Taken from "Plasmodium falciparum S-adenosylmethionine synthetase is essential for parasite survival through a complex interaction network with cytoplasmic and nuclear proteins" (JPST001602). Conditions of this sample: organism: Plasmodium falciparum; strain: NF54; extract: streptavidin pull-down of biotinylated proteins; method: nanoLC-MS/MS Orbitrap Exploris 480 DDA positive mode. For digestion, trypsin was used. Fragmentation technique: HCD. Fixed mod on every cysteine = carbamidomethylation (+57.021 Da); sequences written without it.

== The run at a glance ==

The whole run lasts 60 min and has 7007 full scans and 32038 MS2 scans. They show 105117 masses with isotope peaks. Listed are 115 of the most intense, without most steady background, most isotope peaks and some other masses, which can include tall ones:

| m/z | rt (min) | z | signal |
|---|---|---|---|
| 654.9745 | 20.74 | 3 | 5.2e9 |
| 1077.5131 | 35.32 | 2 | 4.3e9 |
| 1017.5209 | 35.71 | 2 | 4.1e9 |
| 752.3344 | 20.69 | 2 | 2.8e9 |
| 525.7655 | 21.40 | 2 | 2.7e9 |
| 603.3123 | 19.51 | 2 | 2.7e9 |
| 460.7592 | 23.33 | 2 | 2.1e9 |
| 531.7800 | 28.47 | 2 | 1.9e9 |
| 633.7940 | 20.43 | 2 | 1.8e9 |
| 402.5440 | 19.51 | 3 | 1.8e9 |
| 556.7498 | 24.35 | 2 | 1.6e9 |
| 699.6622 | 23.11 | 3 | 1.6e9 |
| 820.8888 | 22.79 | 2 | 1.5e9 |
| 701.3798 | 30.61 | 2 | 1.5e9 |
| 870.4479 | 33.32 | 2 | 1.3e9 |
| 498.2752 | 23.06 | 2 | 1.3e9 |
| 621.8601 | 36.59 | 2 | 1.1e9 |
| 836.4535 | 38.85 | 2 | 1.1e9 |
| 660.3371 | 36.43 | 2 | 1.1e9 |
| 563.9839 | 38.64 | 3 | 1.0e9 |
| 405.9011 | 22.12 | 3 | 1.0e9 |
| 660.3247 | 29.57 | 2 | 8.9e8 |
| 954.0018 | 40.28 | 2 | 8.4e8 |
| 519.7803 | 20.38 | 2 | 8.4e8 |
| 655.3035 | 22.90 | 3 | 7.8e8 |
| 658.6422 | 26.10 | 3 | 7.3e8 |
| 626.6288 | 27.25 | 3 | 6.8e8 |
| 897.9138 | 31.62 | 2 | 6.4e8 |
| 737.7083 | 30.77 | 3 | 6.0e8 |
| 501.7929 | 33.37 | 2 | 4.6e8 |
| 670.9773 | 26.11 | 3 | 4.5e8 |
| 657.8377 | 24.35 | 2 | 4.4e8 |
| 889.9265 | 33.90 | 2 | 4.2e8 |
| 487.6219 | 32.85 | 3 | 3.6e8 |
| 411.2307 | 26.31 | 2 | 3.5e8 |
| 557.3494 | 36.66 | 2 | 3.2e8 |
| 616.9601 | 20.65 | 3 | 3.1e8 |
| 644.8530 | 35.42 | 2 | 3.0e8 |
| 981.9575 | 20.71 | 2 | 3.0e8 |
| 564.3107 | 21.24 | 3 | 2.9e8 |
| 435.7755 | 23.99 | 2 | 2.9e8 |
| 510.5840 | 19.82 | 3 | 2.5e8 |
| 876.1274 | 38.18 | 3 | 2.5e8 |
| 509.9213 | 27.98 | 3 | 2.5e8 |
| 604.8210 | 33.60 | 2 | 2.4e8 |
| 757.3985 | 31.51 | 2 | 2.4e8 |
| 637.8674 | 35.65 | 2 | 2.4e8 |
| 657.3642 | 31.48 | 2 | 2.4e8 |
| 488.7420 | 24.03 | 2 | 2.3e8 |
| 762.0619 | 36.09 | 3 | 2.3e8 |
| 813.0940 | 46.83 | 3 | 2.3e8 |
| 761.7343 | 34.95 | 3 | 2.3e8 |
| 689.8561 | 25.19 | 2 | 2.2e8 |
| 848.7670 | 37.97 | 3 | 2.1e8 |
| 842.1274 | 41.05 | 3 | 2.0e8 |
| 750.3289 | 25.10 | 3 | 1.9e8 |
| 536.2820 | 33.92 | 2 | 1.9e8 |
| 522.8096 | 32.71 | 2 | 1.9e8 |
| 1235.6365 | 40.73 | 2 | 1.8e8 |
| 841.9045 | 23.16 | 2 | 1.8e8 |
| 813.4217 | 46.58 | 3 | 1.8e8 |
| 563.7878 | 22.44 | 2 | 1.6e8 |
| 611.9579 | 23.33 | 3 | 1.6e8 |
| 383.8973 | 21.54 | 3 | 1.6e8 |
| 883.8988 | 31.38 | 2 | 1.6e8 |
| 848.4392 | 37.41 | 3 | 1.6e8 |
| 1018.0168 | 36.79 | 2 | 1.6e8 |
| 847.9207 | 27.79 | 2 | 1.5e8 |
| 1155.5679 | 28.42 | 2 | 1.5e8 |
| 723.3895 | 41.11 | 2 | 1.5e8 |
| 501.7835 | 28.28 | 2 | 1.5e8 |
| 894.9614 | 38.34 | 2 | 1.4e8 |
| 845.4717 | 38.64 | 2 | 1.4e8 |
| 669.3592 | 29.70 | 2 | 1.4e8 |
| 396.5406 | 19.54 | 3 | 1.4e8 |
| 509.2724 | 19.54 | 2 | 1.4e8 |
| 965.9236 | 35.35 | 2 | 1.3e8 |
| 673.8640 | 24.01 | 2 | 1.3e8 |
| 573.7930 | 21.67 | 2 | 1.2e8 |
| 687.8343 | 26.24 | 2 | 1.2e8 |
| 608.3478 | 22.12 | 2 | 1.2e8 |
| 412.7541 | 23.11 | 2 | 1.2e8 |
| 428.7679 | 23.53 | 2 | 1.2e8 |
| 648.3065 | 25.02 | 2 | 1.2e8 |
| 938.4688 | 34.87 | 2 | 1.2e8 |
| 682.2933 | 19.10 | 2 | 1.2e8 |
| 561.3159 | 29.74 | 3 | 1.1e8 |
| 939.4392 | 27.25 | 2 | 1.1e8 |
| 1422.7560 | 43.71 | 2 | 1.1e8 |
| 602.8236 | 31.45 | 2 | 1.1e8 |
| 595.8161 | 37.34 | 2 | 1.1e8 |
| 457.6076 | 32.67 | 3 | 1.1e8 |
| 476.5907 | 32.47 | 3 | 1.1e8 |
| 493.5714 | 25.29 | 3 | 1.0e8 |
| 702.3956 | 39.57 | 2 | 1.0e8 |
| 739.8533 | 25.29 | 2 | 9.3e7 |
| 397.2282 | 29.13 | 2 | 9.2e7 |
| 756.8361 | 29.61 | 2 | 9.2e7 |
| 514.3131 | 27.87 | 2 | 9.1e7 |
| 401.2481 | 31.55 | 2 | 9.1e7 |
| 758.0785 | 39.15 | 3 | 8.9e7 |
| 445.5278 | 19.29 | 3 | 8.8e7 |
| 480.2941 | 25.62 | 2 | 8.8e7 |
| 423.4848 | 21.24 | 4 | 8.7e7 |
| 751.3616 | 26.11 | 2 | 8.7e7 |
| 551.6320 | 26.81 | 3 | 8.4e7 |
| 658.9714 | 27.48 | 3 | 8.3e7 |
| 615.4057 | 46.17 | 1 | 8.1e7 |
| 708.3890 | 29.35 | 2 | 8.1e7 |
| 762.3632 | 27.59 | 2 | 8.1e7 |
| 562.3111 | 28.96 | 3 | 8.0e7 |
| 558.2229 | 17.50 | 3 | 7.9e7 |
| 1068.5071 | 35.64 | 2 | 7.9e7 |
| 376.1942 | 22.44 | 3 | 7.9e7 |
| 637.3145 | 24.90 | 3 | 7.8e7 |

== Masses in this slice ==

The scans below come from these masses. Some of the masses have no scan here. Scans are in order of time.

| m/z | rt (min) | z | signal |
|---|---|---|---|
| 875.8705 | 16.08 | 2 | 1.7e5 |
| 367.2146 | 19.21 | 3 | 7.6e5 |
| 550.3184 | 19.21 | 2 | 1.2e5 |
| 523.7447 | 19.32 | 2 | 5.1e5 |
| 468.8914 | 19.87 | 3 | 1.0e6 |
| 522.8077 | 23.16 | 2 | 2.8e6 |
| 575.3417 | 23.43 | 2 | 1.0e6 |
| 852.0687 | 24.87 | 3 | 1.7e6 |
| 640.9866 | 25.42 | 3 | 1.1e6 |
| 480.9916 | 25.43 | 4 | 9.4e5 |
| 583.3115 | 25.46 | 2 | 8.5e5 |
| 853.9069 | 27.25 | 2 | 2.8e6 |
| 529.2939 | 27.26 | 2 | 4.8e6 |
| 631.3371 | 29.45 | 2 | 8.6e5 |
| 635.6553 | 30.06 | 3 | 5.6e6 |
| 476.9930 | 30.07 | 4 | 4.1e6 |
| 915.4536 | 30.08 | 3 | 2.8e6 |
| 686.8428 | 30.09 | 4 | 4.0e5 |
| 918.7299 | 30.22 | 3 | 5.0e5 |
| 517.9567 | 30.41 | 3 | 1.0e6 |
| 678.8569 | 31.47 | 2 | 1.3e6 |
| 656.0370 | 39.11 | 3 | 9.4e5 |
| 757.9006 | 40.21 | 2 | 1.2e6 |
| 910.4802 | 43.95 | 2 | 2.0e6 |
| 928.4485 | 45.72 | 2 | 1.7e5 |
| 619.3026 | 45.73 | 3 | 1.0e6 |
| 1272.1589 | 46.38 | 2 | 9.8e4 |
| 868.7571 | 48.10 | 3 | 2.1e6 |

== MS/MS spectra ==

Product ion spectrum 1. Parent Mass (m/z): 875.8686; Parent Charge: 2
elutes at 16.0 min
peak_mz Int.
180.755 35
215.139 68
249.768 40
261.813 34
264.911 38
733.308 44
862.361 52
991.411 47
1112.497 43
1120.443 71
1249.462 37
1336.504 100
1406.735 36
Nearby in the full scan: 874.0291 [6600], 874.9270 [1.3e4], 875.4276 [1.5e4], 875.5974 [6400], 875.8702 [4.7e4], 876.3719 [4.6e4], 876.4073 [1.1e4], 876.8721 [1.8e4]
Ions assigned:
m/z 215.14: a2
m/z 733.31: y7
m/z 862.36: y8
m/z 991.41: y9
m/z 1120.44: y10
m/z 1249.46: y11
m/z 1336.50: y12
Peptide matches:
- EITASEEEEGEGEGER (prob. 90%)

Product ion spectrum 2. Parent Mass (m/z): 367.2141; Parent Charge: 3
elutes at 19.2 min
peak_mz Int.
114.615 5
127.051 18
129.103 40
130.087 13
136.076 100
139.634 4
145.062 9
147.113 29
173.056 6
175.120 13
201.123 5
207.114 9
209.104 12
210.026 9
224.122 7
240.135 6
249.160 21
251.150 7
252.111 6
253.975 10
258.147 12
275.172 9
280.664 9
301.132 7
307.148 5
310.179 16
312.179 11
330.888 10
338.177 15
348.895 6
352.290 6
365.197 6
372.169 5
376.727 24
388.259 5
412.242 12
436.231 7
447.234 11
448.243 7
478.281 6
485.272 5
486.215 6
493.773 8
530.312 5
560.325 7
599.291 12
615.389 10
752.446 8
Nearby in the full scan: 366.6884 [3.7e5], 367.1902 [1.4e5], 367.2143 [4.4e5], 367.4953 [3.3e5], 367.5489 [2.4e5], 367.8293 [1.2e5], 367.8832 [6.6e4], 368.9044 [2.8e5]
Ions assigned:
m/z 129.10: y1-H2O
m/z 130.09: y1-NH3
m/z 136.08: Y immonium
m/z 147.11: y1
m/z 209.10: internal AH
m/z 249.16: a2
m/z 252.11: internal HN
m/z 258.15: y2-NH3
m/z 275.17: y2
m/z 365.20: internal HNI
m/z 372.17: internal YAH
m/z 376.73: y6++
m/z 388.26: y3
m/z 412.24: y7++
m/z 436.23: internal AHNI
m/z 478.28: internal HNII
m/z 486.22: internal YAHN
m/z 493.77: y8++
m/z 599.29: b5
m/z 615.39: y5
m/z 752.45: y6
Peptide matches:
- LYAHNIIQK (prob. 99%)

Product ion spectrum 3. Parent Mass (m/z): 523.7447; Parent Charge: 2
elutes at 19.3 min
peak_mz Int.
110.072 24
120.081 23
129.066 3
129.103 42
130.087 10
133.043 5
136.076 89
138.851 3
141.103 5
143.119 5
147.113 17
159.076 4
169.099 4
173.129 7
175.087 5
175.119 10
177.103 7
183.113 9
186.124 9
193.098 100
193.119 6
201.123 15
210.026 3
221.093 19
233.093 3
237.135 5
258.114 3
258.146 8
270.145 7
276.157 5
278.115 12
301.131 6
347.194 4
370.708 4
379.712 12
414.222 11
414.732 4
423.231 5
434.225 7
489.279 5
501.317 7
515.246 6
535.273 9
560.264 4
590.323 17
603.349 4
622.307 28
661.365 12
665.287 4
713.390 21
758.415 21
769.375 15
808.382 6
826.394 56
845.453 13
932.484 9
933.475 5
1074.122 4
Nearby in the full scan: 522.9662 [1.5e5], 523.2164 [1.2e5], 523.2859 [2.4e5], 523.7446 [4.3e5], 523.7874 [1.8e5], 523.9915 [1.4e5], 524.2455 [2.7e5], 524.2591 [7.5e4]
Ions assigned:
m/z 120.08: F immonium
m/z 129.10: y1-H2O
m/z 130.09: y1-NH3
m/z 136.08: Y immonium
m/z 147.11: y1
m/z 159.08: internal SA
m/z 193.10: a2
m/z 221.09: b2
m/z 258.15: y2-H2O
m/z 276.16: y2
m/z 278.12: b3
m/z 347.19: y3
m/z 434.23: y4
m/z 535.27: y5
m/z 622.31: y6
m/z 769.38: y7
m/z 808.38: y8-H2O
m/z 826.39: y8
Peptide matches:
- GYGFSTSAEK (prob. 99%)

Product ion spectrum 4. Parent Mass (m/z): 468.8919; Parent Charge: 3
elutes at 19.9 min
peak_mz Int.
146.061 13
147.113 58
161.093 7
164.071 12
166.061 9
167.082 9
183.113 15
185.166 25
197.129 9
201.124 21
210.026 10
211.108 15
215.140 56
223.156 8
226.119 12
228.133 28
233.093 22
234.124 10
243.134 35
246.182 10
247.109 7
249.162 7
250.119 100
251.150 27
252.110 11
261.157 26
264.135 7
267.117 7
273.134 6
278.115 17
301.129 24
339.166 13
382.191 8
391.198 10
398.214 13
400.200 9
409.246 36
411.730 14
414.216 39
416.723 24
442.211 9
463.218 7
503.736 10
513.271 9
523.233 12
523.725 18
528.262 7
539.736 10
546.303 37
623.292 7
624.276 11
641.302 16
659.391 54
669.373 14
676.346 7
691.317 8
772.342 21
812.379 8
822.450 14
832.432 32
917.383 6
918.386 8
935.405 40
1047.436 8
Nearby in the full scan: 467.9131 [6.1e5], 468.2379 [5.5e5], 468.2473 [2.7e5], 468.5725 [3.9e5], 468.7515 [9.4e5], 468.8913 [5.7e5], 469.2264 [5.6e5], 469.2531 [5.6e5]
Ions assigned:
m/z 147.11: y1
m/z 215.14: a2
m/z 243.13: b2
m/z 261.16: y2
m/z 398.21: y3
m/z 463.22: parent-NH3+++
m/z 523.23: y8-H2O++
m/z 523.73: y8-NH3++
m/z 623.29: y5-H2O
m/z 624.28: y5-NH3
m/z 641.30: y5
m/z 772.34: y6
m/z 918.39: y7-NH3
m/z 935.41: y7
Peptide matches:
- LEVQYMQDHNK (prob. 99%)
Looks chimeric with: NYLHYVK (2+), giving y2 246.18, b2 278.12, b3 391.20, y3 409.25, y4 546.30, y5 659.39, b5 691.32, y6 822.45

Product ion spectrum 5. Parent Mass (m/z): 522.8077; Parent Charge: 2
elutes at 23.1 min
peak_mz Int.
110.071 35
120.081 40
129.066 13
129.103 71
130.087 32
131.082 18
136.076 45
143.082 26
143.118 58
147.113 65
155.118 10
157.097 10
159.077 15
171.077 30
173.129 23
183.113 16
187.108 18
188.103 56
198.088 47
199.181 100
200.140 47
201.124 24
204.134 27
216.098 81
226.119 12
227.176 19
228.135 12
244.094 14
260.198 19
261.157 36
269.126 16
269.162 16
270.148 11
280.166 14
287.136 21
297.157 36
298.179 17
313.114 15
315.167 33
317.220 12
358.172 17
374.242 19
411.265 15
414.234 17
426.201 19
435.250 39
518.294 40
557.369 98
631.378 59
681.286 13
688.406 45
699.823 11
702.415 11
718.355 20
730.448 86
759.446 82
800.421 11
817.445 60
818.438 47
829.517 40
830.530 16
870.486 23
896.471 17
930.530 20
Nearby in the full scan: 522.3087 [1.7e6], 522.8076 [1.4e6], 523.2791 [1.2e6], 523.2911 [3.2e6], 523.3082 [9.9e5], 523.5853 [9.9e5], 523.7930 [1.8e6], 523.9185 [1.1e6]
Ions assigned:
m/z 129.10: y1-H2O
m/z 130.09: y1-NH3
m/z 147.11: y1
m/z 187.11: y2-NH3
m/z 188.10: a2
m/z 198.09: b2-H2O
m/z 204.13: y2
m/z 216.10: b2
m/z 297.16: b3-H2O
m/z 315.17: b3
m/z 317.22: y3
m/z 414.23: b4
m/z 518.29: y5
m/z 631.38: y6
m/z 730.45: y7
m/z 829.52: y8
Peptide matches:
- NTVVISNIGK (prob. 99%)
Looks chimeric with: ASQAMPTVIK (2+), giving b2 159.08, y2 260.20, b3 287.14, b4 358.17, y5 557.37, y6 688.41, y7 759.45

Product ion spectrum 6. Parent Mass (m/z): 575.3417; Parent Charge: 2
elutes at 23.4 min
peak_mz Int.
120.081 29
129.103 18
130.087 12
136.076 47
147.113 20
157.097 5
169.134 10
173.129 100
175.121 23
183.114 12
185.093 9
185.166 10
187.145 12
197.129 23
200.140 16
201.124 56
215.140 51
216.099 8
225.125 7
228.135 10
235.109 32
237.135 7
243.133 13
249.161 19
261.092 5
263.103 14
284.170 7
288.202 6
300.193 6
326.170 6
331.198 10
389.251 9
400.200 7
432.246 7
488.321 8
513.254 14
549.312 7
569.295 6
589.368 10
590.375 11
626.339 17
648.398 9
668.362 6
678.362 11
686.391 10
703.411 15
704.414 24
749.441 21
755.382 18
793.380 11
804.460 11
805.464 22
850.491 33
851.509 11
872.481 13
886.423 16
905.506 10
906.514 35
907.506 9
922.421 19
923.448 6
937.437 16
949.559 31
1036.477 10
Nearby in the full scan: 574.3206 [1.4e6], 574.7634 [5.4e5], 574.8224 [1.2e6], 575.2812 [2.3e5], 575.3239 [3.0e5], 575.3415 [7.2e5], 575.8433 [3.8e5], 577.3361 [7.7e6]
Ions assigned:
m/z 129.10: y1-H2O
m/z 130.09: y1-NH3
m/z 147.11: y1
m/z 173.13: a2
m/z 183.11: b2-H2O
m/z 201.12: b2
m/z 300.19: b3
m/z 648.40: y6
m/z 749.44: y7
m/z 850.49: y8
m/z 949.56: y9
Peptide matches:
- SIVTTTTTVVK (prob. 99%)
Looks chimeric with: ELTTNTVTLR (2+), giving y1 175.12, b2 243.13, y2 288.20, y3 389.25, y4 488.32, y5 589.37, y6 703.41, y7 804.46, y8 905.51

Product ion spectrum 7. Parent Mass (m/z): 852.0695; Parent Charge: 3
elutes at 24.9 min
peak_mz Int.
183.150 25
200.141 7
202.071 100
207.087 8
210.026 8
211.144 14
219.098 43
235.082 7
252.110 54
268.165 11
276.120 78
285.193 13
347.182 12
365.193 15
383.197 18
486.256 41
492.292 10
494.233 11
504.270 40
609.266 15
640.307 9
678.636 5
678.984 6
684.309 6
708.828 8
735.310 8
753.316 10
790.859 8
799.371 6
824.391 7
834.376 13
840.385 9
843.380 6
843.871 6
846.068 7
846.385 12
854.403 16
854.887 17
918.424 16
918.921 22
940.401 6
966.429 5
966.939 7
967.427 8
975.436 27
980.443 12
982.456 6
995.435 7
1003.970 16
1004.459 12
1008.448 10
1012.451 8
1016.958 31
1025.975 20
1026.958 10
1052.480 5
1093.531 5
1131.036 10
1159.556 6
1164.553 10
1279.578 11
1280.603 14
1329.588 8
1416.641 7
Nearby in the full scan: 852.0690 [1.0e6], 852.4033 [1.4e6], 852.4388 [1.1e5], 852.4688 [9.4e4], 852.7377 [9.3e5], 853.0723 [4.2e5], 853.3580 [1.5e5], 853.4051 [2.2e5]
Ions assigned: none made
Peptide matches: unassigned

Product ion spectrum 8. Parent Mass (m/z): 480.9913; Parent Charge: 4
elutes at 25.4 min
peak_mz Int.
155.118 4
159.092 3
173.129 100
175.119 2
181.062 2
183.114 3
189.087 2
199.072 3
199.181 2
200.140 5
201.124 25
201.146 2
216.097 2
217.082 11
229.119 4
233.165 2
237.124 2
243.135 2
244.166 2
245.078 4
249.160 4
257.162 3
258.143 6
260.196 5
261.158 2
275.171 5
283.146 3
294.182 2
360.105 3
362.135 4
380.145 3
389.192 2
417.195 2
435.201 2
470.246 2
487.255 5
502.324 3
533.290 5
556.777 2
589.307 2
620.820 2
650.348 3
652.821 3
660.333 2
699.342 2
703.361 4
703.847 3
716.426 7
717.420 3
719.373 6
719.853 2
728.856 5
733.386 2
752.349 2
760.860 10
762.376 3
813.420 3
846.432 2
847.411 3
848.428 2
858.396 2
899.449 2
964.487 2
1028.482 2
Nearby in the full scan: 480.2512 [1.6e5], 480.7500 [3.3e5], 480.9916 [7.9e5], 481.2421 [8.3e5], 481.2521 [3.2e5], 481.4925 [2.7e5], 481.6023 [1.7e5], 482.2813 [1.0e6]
Ions assigned:
m/z 173.13: a2
m/z 183.11: b2-H2O
m/z 189.09: internal DT-CO
m/z 199.07: internal DT-H2O
m/z 201.12: b2
m/z 217.08: internal DT
m/z 229.12: internal LD
m/z 243.14: internal IE
m/z 257.16: y2-H2O
m/z 258.14: y2-NH3
m/z 275.17: y2
m/z 362.14: internal DTY-H2O
m/z 380.15: internal DTY
m/z 487.26: y4
m/z 620.82: y10-CH4SO++
m/z 652.82: y10++
m/z 728.86: y12-CH4SO++
m/z 752.35: y12-NH3++
m/z 760.86: y12++
m/z 762.38: y6
m/z 899.45: y7
m/z 964.49: y8-CH4SO
m/z 1028.48: y8
Peptide matches:
- SISLDTYIEHM[Oxidation]KPDQK (prob. 99%)

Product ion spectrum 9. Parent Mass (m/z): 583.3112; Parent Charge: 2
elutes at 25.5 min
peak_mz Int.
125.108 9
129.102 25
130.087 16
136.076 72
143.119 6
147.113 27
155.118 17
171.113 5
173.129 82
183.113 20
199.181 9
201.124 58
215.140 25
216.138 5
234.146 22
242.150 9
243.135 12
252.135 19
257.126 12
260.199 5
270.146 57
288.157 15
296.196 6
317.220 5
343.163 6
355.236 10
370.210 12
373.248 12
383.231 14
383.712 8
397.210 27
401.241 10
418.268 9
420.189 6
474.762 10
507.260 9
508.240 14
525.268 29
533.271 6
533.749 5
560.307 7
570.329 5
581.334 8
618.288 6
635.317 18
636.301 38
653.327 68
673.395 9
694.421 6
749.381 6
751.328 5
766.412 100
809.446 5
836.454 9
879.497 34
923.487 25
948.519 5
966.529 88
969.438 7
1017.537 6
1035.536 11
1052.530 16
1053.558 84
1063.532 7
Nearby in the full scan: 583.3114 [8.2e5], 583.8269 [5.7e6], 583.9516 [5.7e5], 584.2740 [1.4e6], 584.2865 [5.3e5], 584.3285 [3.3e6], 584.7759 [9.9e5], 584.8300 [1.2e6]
Ions assigned:
m/z 129.10: y1-H2O
m/z 130.09: y1-NH3
m/z 136.08: Y immonium
m/z 147.11: y1
m/z 215.14: a2
m/z 243.14: b2
m/z 260.20: y2
m/z 317.22: y3
m/z 401.24: y4-NH3
m/z 418.27: y4
m/z 581.33: y5
m/z 694.42: y6
m/z 809.45: y7
m/z 923.49: y8
m/z 1052.53: y9
Peptide matches:
- IENDLYTGLK (prob. 99%)
Looks chimeric with: LSSLIQQYSK (2+), giving b2 201.12, y2 234.15, b3 288.16, y3 397.21, y4 525.27, y5 653.33, y6 766.41, y7 879.50, y8 966.53, y9 1053.56

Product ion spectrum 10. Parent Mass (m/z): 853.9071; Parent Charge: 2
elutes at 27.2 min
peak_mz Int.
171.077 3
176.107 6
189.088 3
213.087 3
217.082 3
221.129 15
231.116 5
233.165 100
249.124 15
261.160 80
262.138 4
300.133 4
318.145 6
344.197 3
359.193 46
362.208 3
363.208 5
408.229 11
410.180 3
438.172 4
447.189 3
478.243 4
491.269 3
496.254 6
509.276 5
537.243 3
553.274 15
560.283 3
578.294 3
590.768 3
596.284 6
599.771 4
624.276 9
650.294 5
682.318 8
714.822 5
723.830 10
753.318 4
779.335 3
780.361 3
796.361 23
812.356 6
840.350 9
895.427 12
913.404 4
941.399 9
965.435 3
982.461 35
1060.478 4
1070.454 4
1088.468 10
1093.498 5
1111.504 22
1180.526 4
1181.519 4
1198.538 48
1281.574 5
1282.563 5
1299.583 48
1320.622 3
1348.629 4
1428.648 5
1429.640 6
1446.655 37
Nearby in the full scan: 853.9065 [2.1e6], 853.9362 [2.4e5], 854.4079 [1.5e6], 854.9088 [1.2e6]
Ions assigned: none made
Peptide matches: no peptide assigned

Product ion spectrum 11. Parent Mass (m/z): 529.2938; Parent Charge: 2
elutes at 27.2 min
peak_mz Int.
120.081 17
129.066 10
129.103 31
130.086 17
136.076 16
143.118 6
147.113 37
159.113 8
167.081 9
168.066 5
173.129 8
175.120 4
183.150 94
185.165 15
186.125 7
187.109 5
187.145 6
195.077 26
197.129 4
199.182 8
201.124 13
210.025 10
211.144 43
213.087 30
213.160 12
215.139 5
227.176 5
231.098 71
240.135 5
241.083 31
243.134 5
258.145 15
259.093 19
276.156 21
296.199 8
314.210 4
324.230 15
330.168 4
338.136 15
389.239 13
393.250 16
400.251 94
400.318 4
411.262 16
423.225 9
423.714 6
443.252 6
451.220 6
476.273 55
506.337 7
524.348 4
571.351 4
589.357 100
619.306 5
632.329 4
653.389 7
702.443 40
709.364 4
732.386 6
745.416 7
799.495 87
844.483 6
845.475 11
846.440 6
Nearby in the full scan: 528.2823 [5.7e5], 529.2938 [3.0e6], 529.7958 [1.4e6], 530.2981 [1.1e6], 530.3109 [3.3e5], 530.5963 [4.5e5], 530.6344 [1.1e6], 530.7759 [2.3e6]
Ions assigned:
m/z 129.10: y1-H2O
m/z 130.09: y1-NH3
m/z 147.11: y1
m/z 173.13: internal LS-CO
m/z 183.15: internal PI-CO
m/z 199.18: internal IL-CO
m/z 201.12: internal LS
m/z 211.14: internal PI
m/z 215.14: internal IE-CO
m/z 227.18: internal IL
m/z 231.10: a2
m/z 241.08: b2-H2O
m/z 243.13: internal IE
m/z 258.15: y2-H2O
m/z 259.09: b2
m/z 276.16: y2
m/z 296.20: internal ILS-H2O
m/z 314.21: internal ILS
m/z 324.23: internal PIL
m/z 330.17: internal SIE
m/z 338.14: b3-H2O
m/z 389.24: y3
m/z 400.25: y7++
m/z 411.26: internal PILS
m/z 443.25: internal LSIE
m/z 451.22: b4-H2O
m/z 476.27: y4
m/z 524.35: internal PILSI
m/z 571.35: y5-H2O
m/z 589.36: y5
m/z 653.39: internal PILSIE
m/z 702.44: y6
m/z 799.50: y7
Peptide matches:
- EEPILSIEK (prob. 99%)

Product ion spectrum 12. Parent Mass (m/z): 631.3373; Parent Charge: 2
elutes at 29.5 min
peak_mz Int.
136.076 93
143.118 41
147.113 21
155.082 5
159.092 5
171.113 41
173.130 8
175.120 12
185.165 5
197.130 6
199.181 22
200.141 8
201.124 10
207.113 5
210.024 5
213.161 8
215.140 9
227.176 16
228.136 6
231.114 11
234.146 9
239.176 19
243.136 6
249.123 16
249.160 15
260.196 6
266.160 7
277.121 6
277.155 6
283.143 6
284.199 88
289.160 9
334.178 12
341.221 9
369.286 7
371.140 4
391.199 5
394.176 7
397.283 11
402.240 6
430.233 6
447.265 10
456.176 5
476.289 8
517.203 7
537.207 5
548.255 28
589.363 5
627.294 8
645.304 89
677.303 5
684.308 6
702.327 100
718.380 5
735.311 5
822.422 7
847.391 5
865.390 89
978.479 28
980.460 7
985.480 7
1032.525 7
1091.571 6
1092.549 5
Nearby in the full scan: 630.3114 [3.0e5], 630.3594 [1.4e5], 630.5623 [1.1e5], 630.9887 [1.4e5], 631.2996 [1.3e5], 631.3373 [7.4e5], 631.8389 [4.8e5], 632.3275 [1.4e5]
Ions assigned:
m/z 136.08: Y immonium
m/z 143.12: a2
m/z 147.11: y1
m/z 155.08: internal GP
m/z 171.11: b2
m/z 199.18: internal IL-CO
m/z 227.18: internal IL
m/z 234.15: y2
m/z 249.16: internal LY-CO
m/z 277.16: internal LY
m/z 284.20: b3
m/z 334.18: internal LYG
m/z 369.29: a4
m/z 394.18: y3
m/z 397.28: b4
m/z 447.27: internal LLYG
m/z 548.26: y5
m/z 627.29: y6-H2O
m/z 645.30: y6
m/z 684.31: y7-H2O
m/z 702.33: y7
m/z 847.39: y8-H2O
m/z 865.39: y8
m/z 978.48: y9
m/z 1091.57: y10
Peptide matches:
- GILLYGPPGCSK (prob. 99%)

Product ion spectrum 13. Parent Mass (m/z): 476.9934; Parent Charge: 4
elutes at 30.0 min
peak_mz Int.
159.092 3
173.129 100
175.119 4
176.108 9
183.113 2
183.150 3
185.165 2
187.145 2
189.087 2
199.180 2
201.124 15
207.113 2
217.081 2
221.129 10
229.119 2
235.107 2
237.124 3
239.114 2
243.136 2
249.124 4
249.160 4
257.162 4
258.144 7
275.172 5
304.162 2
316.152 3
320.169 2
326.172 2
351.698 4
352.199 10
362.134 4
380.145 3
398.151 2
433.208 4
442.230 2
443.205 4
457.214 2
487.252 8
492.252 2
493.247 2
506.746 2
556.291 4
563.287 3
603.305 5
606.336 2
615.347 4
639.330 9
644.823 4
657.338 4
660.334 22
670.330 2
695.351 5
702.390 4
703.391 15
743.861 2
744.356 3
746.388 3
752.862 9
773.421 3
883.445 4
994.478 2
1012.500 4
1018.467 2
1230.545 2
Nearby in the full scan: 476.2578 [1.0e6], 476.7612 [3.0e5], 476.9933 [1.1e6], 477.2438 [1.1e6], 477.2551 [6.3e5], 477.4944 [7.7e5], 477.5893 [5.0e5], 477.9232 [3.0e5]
Relative to scan 8, the neutral mass is about 15.99 Da lighter. Shared peaks include that scan's b2, y2 and y4. Shifted by that mass, divided by the ion's charge: scan 8's y6 to 746.39, y7 to 883.45, y8 to 1012.50, y10++ to 644.82, y12++ to 752.86.
Ions assigned:
m/z 173.13: a2
m/z 183.11: b2-H2O
m/z 189.09: internal DT-CO
m/z 201.12: b2
m/z 217.08: internal DT
m/z 229.12: internal LD
m/z 243.14: internal IE
m/z 257.16: y2-H2O
m/z 258.14: y2-NH3
m/z 275.17: y2
m/z 316.15: internal SLD
m/z 362.13: internal DTY-H2O
m/z 380.15: internal DTY
m/z 398.15: internal EHM
m/z 442.23: y7++
m/z 487.25: y4
m/z 506.75: y8++
m/z 563.29: y9++
m/z 615.35: y5
m/z 644.82: y10++
m/z 695.35: y11++
m/z 743.86: y12-H2O++
m/z 744.36: y12-NH3++
m/z 746.39: y6
m/z 752.86: y12++
m/z 883.45: y7
m/z 994.48: y8-H2O
m/z 1012.50: y8
Peptide matches:
- SISLDTYIEHMKPDQK (prob. 99%)
Looks chimeric with: HTGFLTIGGIEER (3+), giving y1 175.12, b2 239.11, y2 304.16, y3 433.21, b4 443.21, b5 556.29, b6 657.34, y6 660.33, y7 773.42

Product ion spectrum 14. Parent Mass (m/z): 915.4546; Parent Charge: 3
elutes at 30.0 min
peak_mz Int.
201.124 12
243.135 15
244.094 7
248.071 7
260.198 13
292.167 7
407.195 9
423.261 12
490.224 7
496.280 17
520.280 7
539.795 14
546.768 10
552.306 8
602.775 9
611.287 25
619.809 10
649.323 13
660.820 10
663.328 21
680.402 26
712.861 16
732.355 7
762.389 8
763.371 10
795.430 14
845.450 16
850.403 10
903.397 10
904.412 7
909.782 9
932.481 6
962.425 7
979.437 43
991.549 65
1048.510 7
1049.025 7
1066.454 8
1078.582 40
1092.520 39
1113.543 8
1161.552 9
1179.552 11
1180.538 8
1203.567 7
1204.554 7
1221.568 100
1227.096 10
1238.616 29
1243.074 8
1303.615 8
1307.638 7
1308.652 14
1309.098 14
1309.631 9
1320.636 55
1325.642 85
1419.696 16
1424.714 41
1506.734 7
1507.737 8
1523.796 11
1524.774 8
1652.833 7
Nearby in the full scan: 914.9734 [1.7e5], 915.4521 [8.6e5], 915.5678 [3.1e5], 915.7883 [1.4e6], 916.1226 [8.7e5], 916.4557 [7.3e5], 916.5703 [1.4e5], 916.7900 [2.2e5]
Ions assigned:
m/z 243.14: internal LE
m/z 244.09: internal EN
m/z 248.07: internal SC
m/z 260.20: y2
m/z 292.17: b2
m/z 407.20: b3
m/z 423.26: y3
m/z 490.22: b8++
m/z 496.28: y8++
m/z 520.28: b4
m/z 539.80: y9++
m/z 546.77: b9++
m/z 552.31: y4
m/z 602.78: b10-NH3++
m/z 611.29: b10++
m/z 619.81: y10++
m/z 649.32: b5
m/z 660.82: b11++
m/z 663.33: y11++
m/z 680.40: y5
m/z 712.86: y12++
m/z 732.36: internal PVDKEY
m/z 762.39: y13++
m/z 763.37: b6
m/z 795.43: y6
m/z 850.40: b7
m/z 909.78: parent-NH3+++
m/z 962.43: b8-NH3
m/z 979.44: b8
m/z 991.55: y8
m/z 1048.51: y18++
m/z 1078.58: y9
m/z 1092.52: b9
m/z 1161.55: b20++
m/z 1203.57: b10-H2O
m/z 1204.55: b10-NH3
m/z 1221.57: b10
m/z 1227.10: y21++
m/z 1238.62: y10
m/z 1243.07: b21++
m/z 1303.62: b11-NH3
m/z 1307.64: y11-H2O
m/z 1320.64: b11
m/z 1325.64: y11
m/z 1419.70: b12
m/z 1424.71: y12
m/z 1506.73: b13
m/z 1507.74: b13 iso1
m/z 1523.80: y13
m/z 1652.83: y14
Peptide matches:
- KYDLENSELEVVSCSPVDKEYIK (prob. 99%)

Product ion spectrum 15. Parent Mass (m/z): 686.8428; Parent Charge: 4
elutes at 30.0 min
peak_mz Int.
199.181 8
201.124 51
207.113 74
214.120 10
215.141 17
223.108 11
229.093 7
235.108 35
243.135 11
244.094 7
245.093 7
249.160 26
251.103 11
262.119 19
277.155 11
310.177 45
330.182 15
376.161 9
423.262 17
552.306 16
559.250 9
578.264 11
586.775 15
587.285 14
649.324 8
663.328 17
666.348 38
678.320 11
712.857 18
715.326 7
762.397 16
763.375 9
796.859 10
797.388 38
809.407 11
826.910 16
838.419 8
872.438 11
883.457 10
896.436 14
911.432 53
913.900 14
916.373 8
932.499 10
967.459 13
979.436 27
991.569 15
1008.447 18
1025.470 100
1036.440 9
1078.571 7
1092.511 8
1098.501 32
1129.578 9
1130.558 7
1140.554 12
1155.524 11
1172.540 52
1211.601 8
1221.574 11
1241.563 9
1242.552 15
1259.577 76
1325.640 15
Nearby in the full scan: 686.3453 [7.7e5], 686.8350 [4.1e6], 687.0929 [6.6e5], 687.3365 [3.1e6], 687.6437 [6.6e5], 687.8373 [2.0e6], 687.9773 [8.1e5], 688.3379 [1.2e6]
The same neutral mass as scan 14, at another charge and at about the same time. Recurring here: scan 14's b10, y3, y4, y9, y11, y11++, y12++ and y13++.
Ions assigned:
m/z 423.26: y3
m/z 552.31: y4
m/z 649.32: b5
m/z 663.33: y11++
m/z 712.86: y12++
m/z 762.40: y13++
m/z 763.38: b6
m/z 826.91: y14++
m/z 883.46: y15++
m/z 979.44: b8
m/z 1078.57: y9
m/z 1092.51: b9
m/z 1221.57: b10
m/z 1325.64: y11
Peptide matches:
- KYDLENSELEVVSCSPVDKEYIK (prob. 90%)

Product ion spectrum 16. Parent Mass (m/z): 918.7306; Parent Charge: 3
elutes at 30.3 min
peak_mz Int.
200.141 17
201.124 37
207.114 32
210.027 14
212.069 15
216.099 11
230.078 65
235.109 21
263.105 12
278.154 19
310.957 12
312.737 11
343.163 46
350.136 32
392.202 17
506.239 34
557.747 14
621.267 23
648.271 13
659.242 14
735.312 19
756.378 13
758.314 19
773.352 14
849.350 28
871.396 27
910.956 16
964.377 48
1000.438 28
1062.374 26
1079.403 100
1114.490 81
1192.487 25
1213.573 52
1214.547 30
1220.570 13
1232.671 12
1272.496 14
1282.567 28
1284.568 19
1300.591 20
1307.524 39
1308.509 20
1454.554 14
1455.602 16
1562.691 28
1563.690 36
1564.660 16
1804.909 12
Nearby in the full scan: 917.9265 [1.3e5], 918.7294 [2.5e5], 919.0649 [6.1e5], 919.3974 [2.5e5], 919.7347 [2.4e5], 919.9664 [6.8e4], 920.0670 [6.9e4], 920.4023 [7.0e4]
Ions assigned:
m/z 207.11: internal SF-CO
m/z 212.07: b2-H2O
m/z 230.08: b2
m/z 235.11: internal SF
m/z 263.11: internal FD
m/z 278.15: y2
m/z 343.16: b3
m/z 350.14: internal SFD
m/z 392.20: y3
m/z 506.24: y4
m/z 557.75: b9++
m/z 621.27: y5
m/z 735.31: y6
m/z 756.38: b6
m/z 849.35: y7
m/z 871.40: b7
m/z 964.38: y8
m/z 1000.44: b8
m/z 1062.37: y9-NH3
m/z 1079.40: y9
m/z 1114.49: b9
m/z 1192.49: y10
m/z 1282.57: b11-H2O
m/z 1300.59: b11
m/z 1307.52: y11
m/z 1562.69: b13
m/z 1563.69: b13 iso1
Peptide matches:
- DNLIYHDENVSFDIDDNNDNNMK (prob. 99%)

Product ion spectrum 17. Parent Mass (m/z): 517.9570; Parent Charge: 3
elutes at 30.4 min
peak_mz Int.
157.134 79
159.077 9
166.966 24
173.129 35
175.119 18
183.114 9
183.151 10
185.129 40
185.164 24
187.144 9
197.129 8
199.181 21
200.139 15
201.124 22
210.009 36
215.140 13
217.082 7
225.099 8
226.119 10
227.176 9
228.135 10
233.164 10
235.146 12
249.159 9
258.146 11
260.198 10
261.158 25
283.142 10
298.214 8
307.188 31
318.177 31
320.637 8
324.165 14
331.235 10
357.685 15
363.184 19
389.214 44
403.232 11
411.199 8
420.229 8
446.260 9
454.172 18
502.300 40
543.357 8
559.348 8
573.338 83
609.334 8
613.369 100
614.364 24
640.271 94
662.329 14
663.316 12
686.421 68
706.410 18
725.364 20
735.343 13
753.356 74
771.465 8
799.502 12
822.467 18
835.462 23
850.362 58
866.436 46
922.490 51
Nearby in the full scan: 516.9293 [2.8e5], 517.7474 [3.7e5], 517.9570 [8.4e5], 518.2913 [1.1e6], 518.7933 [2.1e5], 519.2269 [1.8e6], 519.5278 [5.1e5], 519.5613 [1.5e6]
Ions assigned:
m/z 261.16: y2
m/z 298.21: internal IIA
m/z 318.18: y3
m/z 320.64: b6++
m/z 324.17: b3
m/z 389.21: y4
m/z 411.20: b4
m/z 502.30: y5
m/z 573.34: y6
m/z 609.33: b12-NH3++
m/z 640.27: b6
m/z 686.42: y7
m/z 735.34: b7-H2O
m/z 753.36: b7
m/z 799.50: y8
m/z 866.44: b8
Peptide matches:
- SVHSNDIIIALAGNK (prob. 99%)

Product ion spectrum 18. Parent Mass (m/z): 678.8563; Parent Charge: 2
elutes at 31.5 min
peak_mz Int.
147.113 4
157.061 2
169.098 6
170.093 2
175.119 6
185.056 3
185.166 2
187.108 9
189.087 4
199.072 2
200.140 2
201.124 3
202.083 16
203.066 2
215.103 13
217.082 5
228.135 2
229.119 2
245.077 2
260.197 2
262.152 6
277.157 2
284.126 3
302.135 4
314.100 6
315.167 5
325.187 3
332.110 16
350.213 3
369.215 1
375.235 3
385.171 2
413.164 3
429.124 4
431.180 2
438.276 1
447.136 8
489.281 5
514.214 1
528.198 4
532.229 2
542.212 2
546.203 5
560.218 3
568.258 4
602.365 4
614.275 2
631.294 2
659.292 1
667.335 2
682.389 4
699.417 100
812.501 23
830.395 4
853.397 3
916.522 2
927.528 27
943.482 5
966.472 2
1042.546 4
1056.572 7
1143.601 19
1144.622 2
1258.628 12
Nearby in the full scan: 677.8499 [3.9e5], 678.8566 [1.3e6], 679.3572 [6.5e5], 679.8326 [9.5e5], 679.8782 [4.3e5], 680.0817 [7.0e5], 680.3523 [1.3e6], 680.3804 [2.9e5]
Ions assigned:
m/z 147.11: y1
m/z 185.06: b2-NH3
m/z 202.08: b2
m/z 315.17: b3
m/z 568.26: y4
m/z 667.34: y5
m/z 830.40: y6
m/z 943.48: y7
m/z 1042.55: y8
Peptide matches:
- SNIVLYVYEEK (prob. 90%)

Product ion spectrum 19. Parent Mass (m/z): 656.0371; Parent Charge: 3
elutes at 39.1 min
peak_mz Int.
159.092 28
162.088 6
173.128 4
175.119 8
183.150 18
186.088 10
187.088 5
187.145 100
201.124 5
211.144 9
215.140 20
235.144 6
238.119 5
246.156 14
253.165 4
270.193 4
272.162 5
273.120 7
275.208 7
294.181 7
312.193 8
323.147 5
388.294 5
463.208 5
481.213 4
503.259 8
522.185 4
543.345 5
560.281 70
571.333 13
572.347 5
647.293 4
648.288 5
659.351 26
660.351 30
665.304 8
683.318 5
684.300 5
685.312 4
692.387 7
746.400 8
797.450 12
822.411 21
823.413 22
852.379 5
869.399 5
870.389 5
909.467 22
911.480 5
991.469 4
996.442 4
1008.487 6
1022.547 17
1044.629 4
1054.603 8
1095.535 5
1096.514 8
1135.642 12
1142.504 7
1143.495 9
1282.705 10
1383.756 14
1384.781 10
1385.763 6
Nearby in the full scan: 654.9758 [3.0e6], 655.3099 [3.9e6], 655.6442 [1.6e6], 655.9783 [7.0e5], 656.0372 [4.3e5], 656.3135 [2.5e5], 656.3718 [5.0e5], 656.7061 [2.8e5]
Ions assigned:
m/z 187.15: a2
m/z 215.14: b2
m/z 272.16: b3
m/z 275.21: y2
m/z 294.18: internal TPI-H2O
m/z 312.19: internal TPI
m/z 388.29: y3
m/z 503.26: y8-NH3++
m/z 522.19: internal YNED
m/z 572.35: internal PITFL
m/z 692.39: y11++
m/z 746.40: y6
m/z 797.45: y13++
m/z 909.47: y7
m/z 1022.55: y8
m/z 1135.64: y9
m/z 1282.71: y10
m/z 1383.76: y11
Peptide matches:
- TLGTPITFLIYNEDIKK (prob. 99%)

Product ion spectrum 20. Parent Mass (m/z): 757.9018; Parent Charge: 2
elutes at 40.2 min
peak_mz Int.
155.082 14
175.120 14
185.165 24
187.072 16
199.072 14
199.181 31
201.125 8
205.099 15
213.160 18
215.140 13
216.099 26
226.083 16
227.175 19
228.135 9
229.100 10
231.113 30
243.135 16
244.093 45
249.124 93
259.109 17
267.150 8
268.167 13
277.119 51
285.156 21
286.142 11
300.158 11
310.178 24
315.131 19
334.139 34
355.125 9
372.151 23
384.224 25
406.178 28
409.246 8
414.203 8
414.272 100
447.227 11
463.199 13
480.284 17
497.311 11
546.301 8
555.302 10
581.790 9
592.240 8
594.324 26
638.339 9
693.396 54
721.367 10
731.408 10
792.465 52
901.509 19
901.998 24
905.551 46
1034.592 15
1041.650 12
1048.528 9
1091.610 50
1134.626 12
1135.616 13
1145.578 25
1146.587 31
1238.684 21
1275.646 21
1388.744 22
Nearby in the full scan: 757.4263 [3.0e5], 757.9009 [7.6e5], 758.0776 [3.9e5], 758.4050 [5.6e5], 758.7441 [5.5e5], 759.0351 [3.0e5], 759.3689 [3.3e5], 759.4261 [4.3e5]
Ions assigned:
m/z 249.12: a2
m/z 259.11: b2-H2O
m/z 277.12: b2
m/z 285.16: internal VNA
m/z 300.16: internal GEL
m/z 310.18: y2
m/z 334.14: internal FGE
m/z 384.22: internal VVNA
m/z 406.18: b3-H2O
m/z 409.25: y3
m/z 447.23: internal FGEL
m/z 463.20: b4-H2O
m/z 480.28: y4
m/z 592.24: b5-H2O
m/z 594.32: y5
m/z 693.40: y6
m/z 792.47: y7
m/z 905.55: y8
m/z 1034.59: y9
m/z 1091.61: y10
m/z 1238.68: y11
Peptide matches:
- EFFGELVVNAVYK (prob. 99%)
Looks chimeric with: NEAGVPMVNLLHNENIIPGIK (3+), giving b2 244.09, b3 315.13, b4 372.15, y4 414.27, y10 1134.63

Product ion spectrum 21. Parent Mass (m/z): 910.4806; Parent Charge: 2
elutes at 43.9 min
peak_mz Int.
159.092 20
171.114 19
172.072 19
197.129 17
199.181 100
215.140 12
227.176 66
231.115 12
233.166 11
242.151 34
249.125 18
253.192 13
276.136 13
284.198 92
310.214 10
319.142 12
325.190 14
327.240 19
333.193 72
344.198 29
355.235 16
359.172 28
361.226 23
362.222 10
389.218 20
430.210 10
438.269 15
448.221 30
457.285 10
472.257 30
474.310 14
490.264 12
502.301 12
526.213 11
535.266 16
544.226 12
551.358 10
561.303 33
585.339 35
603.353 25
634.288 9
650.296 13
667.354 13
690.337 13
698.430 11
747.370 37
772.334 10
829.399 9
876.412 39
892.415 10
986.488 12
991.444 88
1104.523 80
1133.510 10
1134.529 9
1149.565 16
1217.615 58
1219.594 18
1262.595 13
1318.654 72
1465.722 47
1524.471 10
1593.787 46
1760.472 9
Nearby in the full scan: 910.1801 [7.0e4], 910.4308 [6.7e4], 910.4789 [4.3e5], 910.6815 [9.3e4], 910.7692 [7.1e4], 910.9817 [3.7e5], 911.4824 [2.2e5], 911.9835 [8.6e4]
Ions assigned:
m/z 159.09: W immonium
m/z 171.11: internal LG
m/z 197.13: internal TL-H2O
m/z 199.18: a2
m/z 215.14: internal TL
m/z 227.18: b2
m/z 231.12: internal FT-H2O
m/z 242.15: internal LGA
m/z 249.13: internal FT
m/z 276.14: internal GAF
m/z 284.20: b3
m/z 327.24: a4
m/z 333.19: y2
m/z 355.24: b4
m/z 389.22: internal LGAF
m/z 430.21: y3-H2O
m/z 448.22: y3
m/z 474.31: a5
m/z 502.30: b5
m/z 561.30: y4
m/z 585.34: b6-H2O
m/z 603.35: b6
m/z 698.43: b7-H2O
m/z 747.37: y6
m/z 876.41: y7
m/z 991.44: y8
m/z 1104.52: y9
m/z 1217.62: y10
m/z 1318.65: y11
m/z 1465.72: y12
m/z 1593.79: y14
Peptide matches:
- ILGAFTLIDEGELDWK (prob. 99%)

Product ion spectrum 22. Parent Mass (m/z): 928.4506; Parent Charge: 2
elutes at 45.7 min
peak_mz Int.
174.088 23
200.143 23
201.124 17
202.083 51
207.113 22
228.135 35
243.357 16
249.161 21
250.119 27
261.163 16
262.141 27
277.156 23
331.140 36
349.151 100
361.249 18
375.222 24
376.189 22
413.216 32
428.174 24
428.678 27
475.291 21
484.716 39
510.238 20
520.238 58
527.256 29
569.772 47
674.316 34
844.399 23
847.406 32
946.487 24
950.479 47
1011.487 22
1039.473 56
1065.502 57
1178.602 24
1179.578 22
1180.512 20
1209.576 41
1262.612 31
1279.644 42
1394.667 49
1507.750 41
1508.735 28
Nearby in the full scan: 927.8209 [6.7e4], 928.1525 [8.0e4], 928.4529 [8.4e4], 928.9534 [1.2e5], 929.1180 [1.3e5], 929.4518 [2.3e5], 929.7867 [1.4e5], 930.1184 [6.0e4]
Ions assigned:
m/z 174.09: a2
m/z 202.08: b2
m/z 249.16: internal YI-CO
m/z 261.16: internal FL
m/z 277.16: internal YI
m/z 331.14: b3-H2O
m/z 349.15: b3
m/z 376.19: internal FLD
m/z 413.22: y3
m/z 510.24: y4-NH3
m/z 527.26: y4
m/z 950.48: y7
m/z 1065.50: y8
m/z 1178.60: y9
m/z 1262.61: y10-NH3
m/z 1279.64: y10
m/z 1394.67: y11
m/z 1507.75: y12
Peptide matches:
- NSFLDTLDYIFNHEK (prob. 99%)

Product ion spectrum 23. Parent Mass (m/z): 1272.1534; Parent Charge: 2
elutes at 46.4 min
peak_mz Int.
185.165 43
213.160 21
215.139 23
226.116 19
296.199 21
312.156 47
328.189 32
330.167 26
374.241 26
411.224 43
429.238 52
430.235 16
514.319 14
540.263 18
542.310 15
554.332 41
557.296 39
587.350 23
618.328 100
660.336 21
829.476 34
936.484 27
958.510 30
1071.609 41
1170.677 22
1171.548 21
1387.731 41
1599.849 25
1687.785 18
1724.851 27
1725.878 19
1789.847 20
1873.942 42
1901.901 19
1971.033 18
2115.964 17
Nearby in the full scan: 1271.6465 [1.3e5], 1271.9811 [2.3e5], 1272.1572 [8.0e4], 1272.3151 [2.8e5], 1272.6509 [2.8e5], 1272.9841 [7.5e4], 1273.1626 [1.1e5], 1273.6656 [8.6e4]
Ions assigned:
m/z 215.14: b2
m/z 296.20: b3-H2O
m/z 374.24: y3
m/z 411.22: b4-NH3
m/z 429.24: internal DTVL
m/z 540.26: b5-NH3
m/z 557.30: b5
m/z 587.35: y5
m/z 829.48: y7
m/z 958.51: y8
m/z 1071.61: y9
m/z 1170.68: y10
m/z 1599.85: y14
m/z 1873.94: y16
Peptide matches:
- LTVNEINCNVDTVLEEINVNLK (prob. 90%)

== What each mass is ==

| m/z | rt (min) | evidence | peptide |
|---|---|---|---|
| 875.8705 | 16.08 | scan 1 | EITASEEEEGEGEGER |
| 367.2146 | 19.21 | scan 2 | LYAHNIIQK |
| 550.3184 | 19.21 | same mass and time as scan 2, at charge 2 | LYAHNIIQK |
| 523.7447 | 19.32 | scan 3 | GYGFSTSAEK |
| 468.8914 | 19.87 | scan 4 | LEVQYMQDHNK |
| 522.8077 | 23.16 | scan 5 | NTVVISNIGK |
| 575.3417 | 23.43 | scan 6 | SIVTTTTTVVK |
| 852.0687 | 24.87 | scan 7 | not assigned |
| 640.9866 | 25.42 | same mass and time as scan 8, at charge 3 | SISLDTYIEHM[Oxidation]KPDQK |
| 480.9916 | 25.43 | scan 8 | SISLDTYIEHM[Oxidation]KPDQK |
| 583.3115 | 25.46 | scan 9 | IENDLYTGLK |
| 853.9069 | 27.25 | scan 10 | not assigned |
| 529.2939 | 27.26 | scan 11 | EEPILSIEK |
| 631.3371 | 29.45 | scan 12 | GILLYGPPGCSK |
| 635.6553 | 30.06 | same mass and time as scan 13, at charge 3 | SISLDTYIEHMKPDQK |
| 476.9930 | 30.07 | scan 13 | SISLDTYIEHMKPDQK |
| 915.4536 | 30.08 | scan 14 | KYDLENSELEVVSCSPVDKEYIK |
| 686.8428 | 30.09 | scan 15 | KYDLENSELEVVSCSPVDKEYIK |
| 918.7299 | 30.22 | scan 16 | DNLIYHDENVSFDIDDNNDNNMK |
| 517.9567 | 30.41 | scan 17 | SVHSNDIIIALAGNK |
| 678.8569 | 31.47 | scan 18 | SNIVLYVYEEK |
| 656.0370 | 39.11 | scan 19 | TLGTPITFLIYNEDIKK |
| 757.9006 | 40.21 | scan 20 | EFFGELVVNAVYK |
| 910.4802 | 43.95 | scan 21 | ILGAFTLIDEGELDWK |
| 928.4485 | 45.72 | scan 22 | NSFLDTLDYIFNHEK |
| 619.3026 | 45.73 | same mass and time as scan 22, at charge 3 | NSFLDTLDYIFNHEK |
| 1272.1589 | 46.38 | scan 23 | LTVNEINCNVDTVLEEINVNLK |
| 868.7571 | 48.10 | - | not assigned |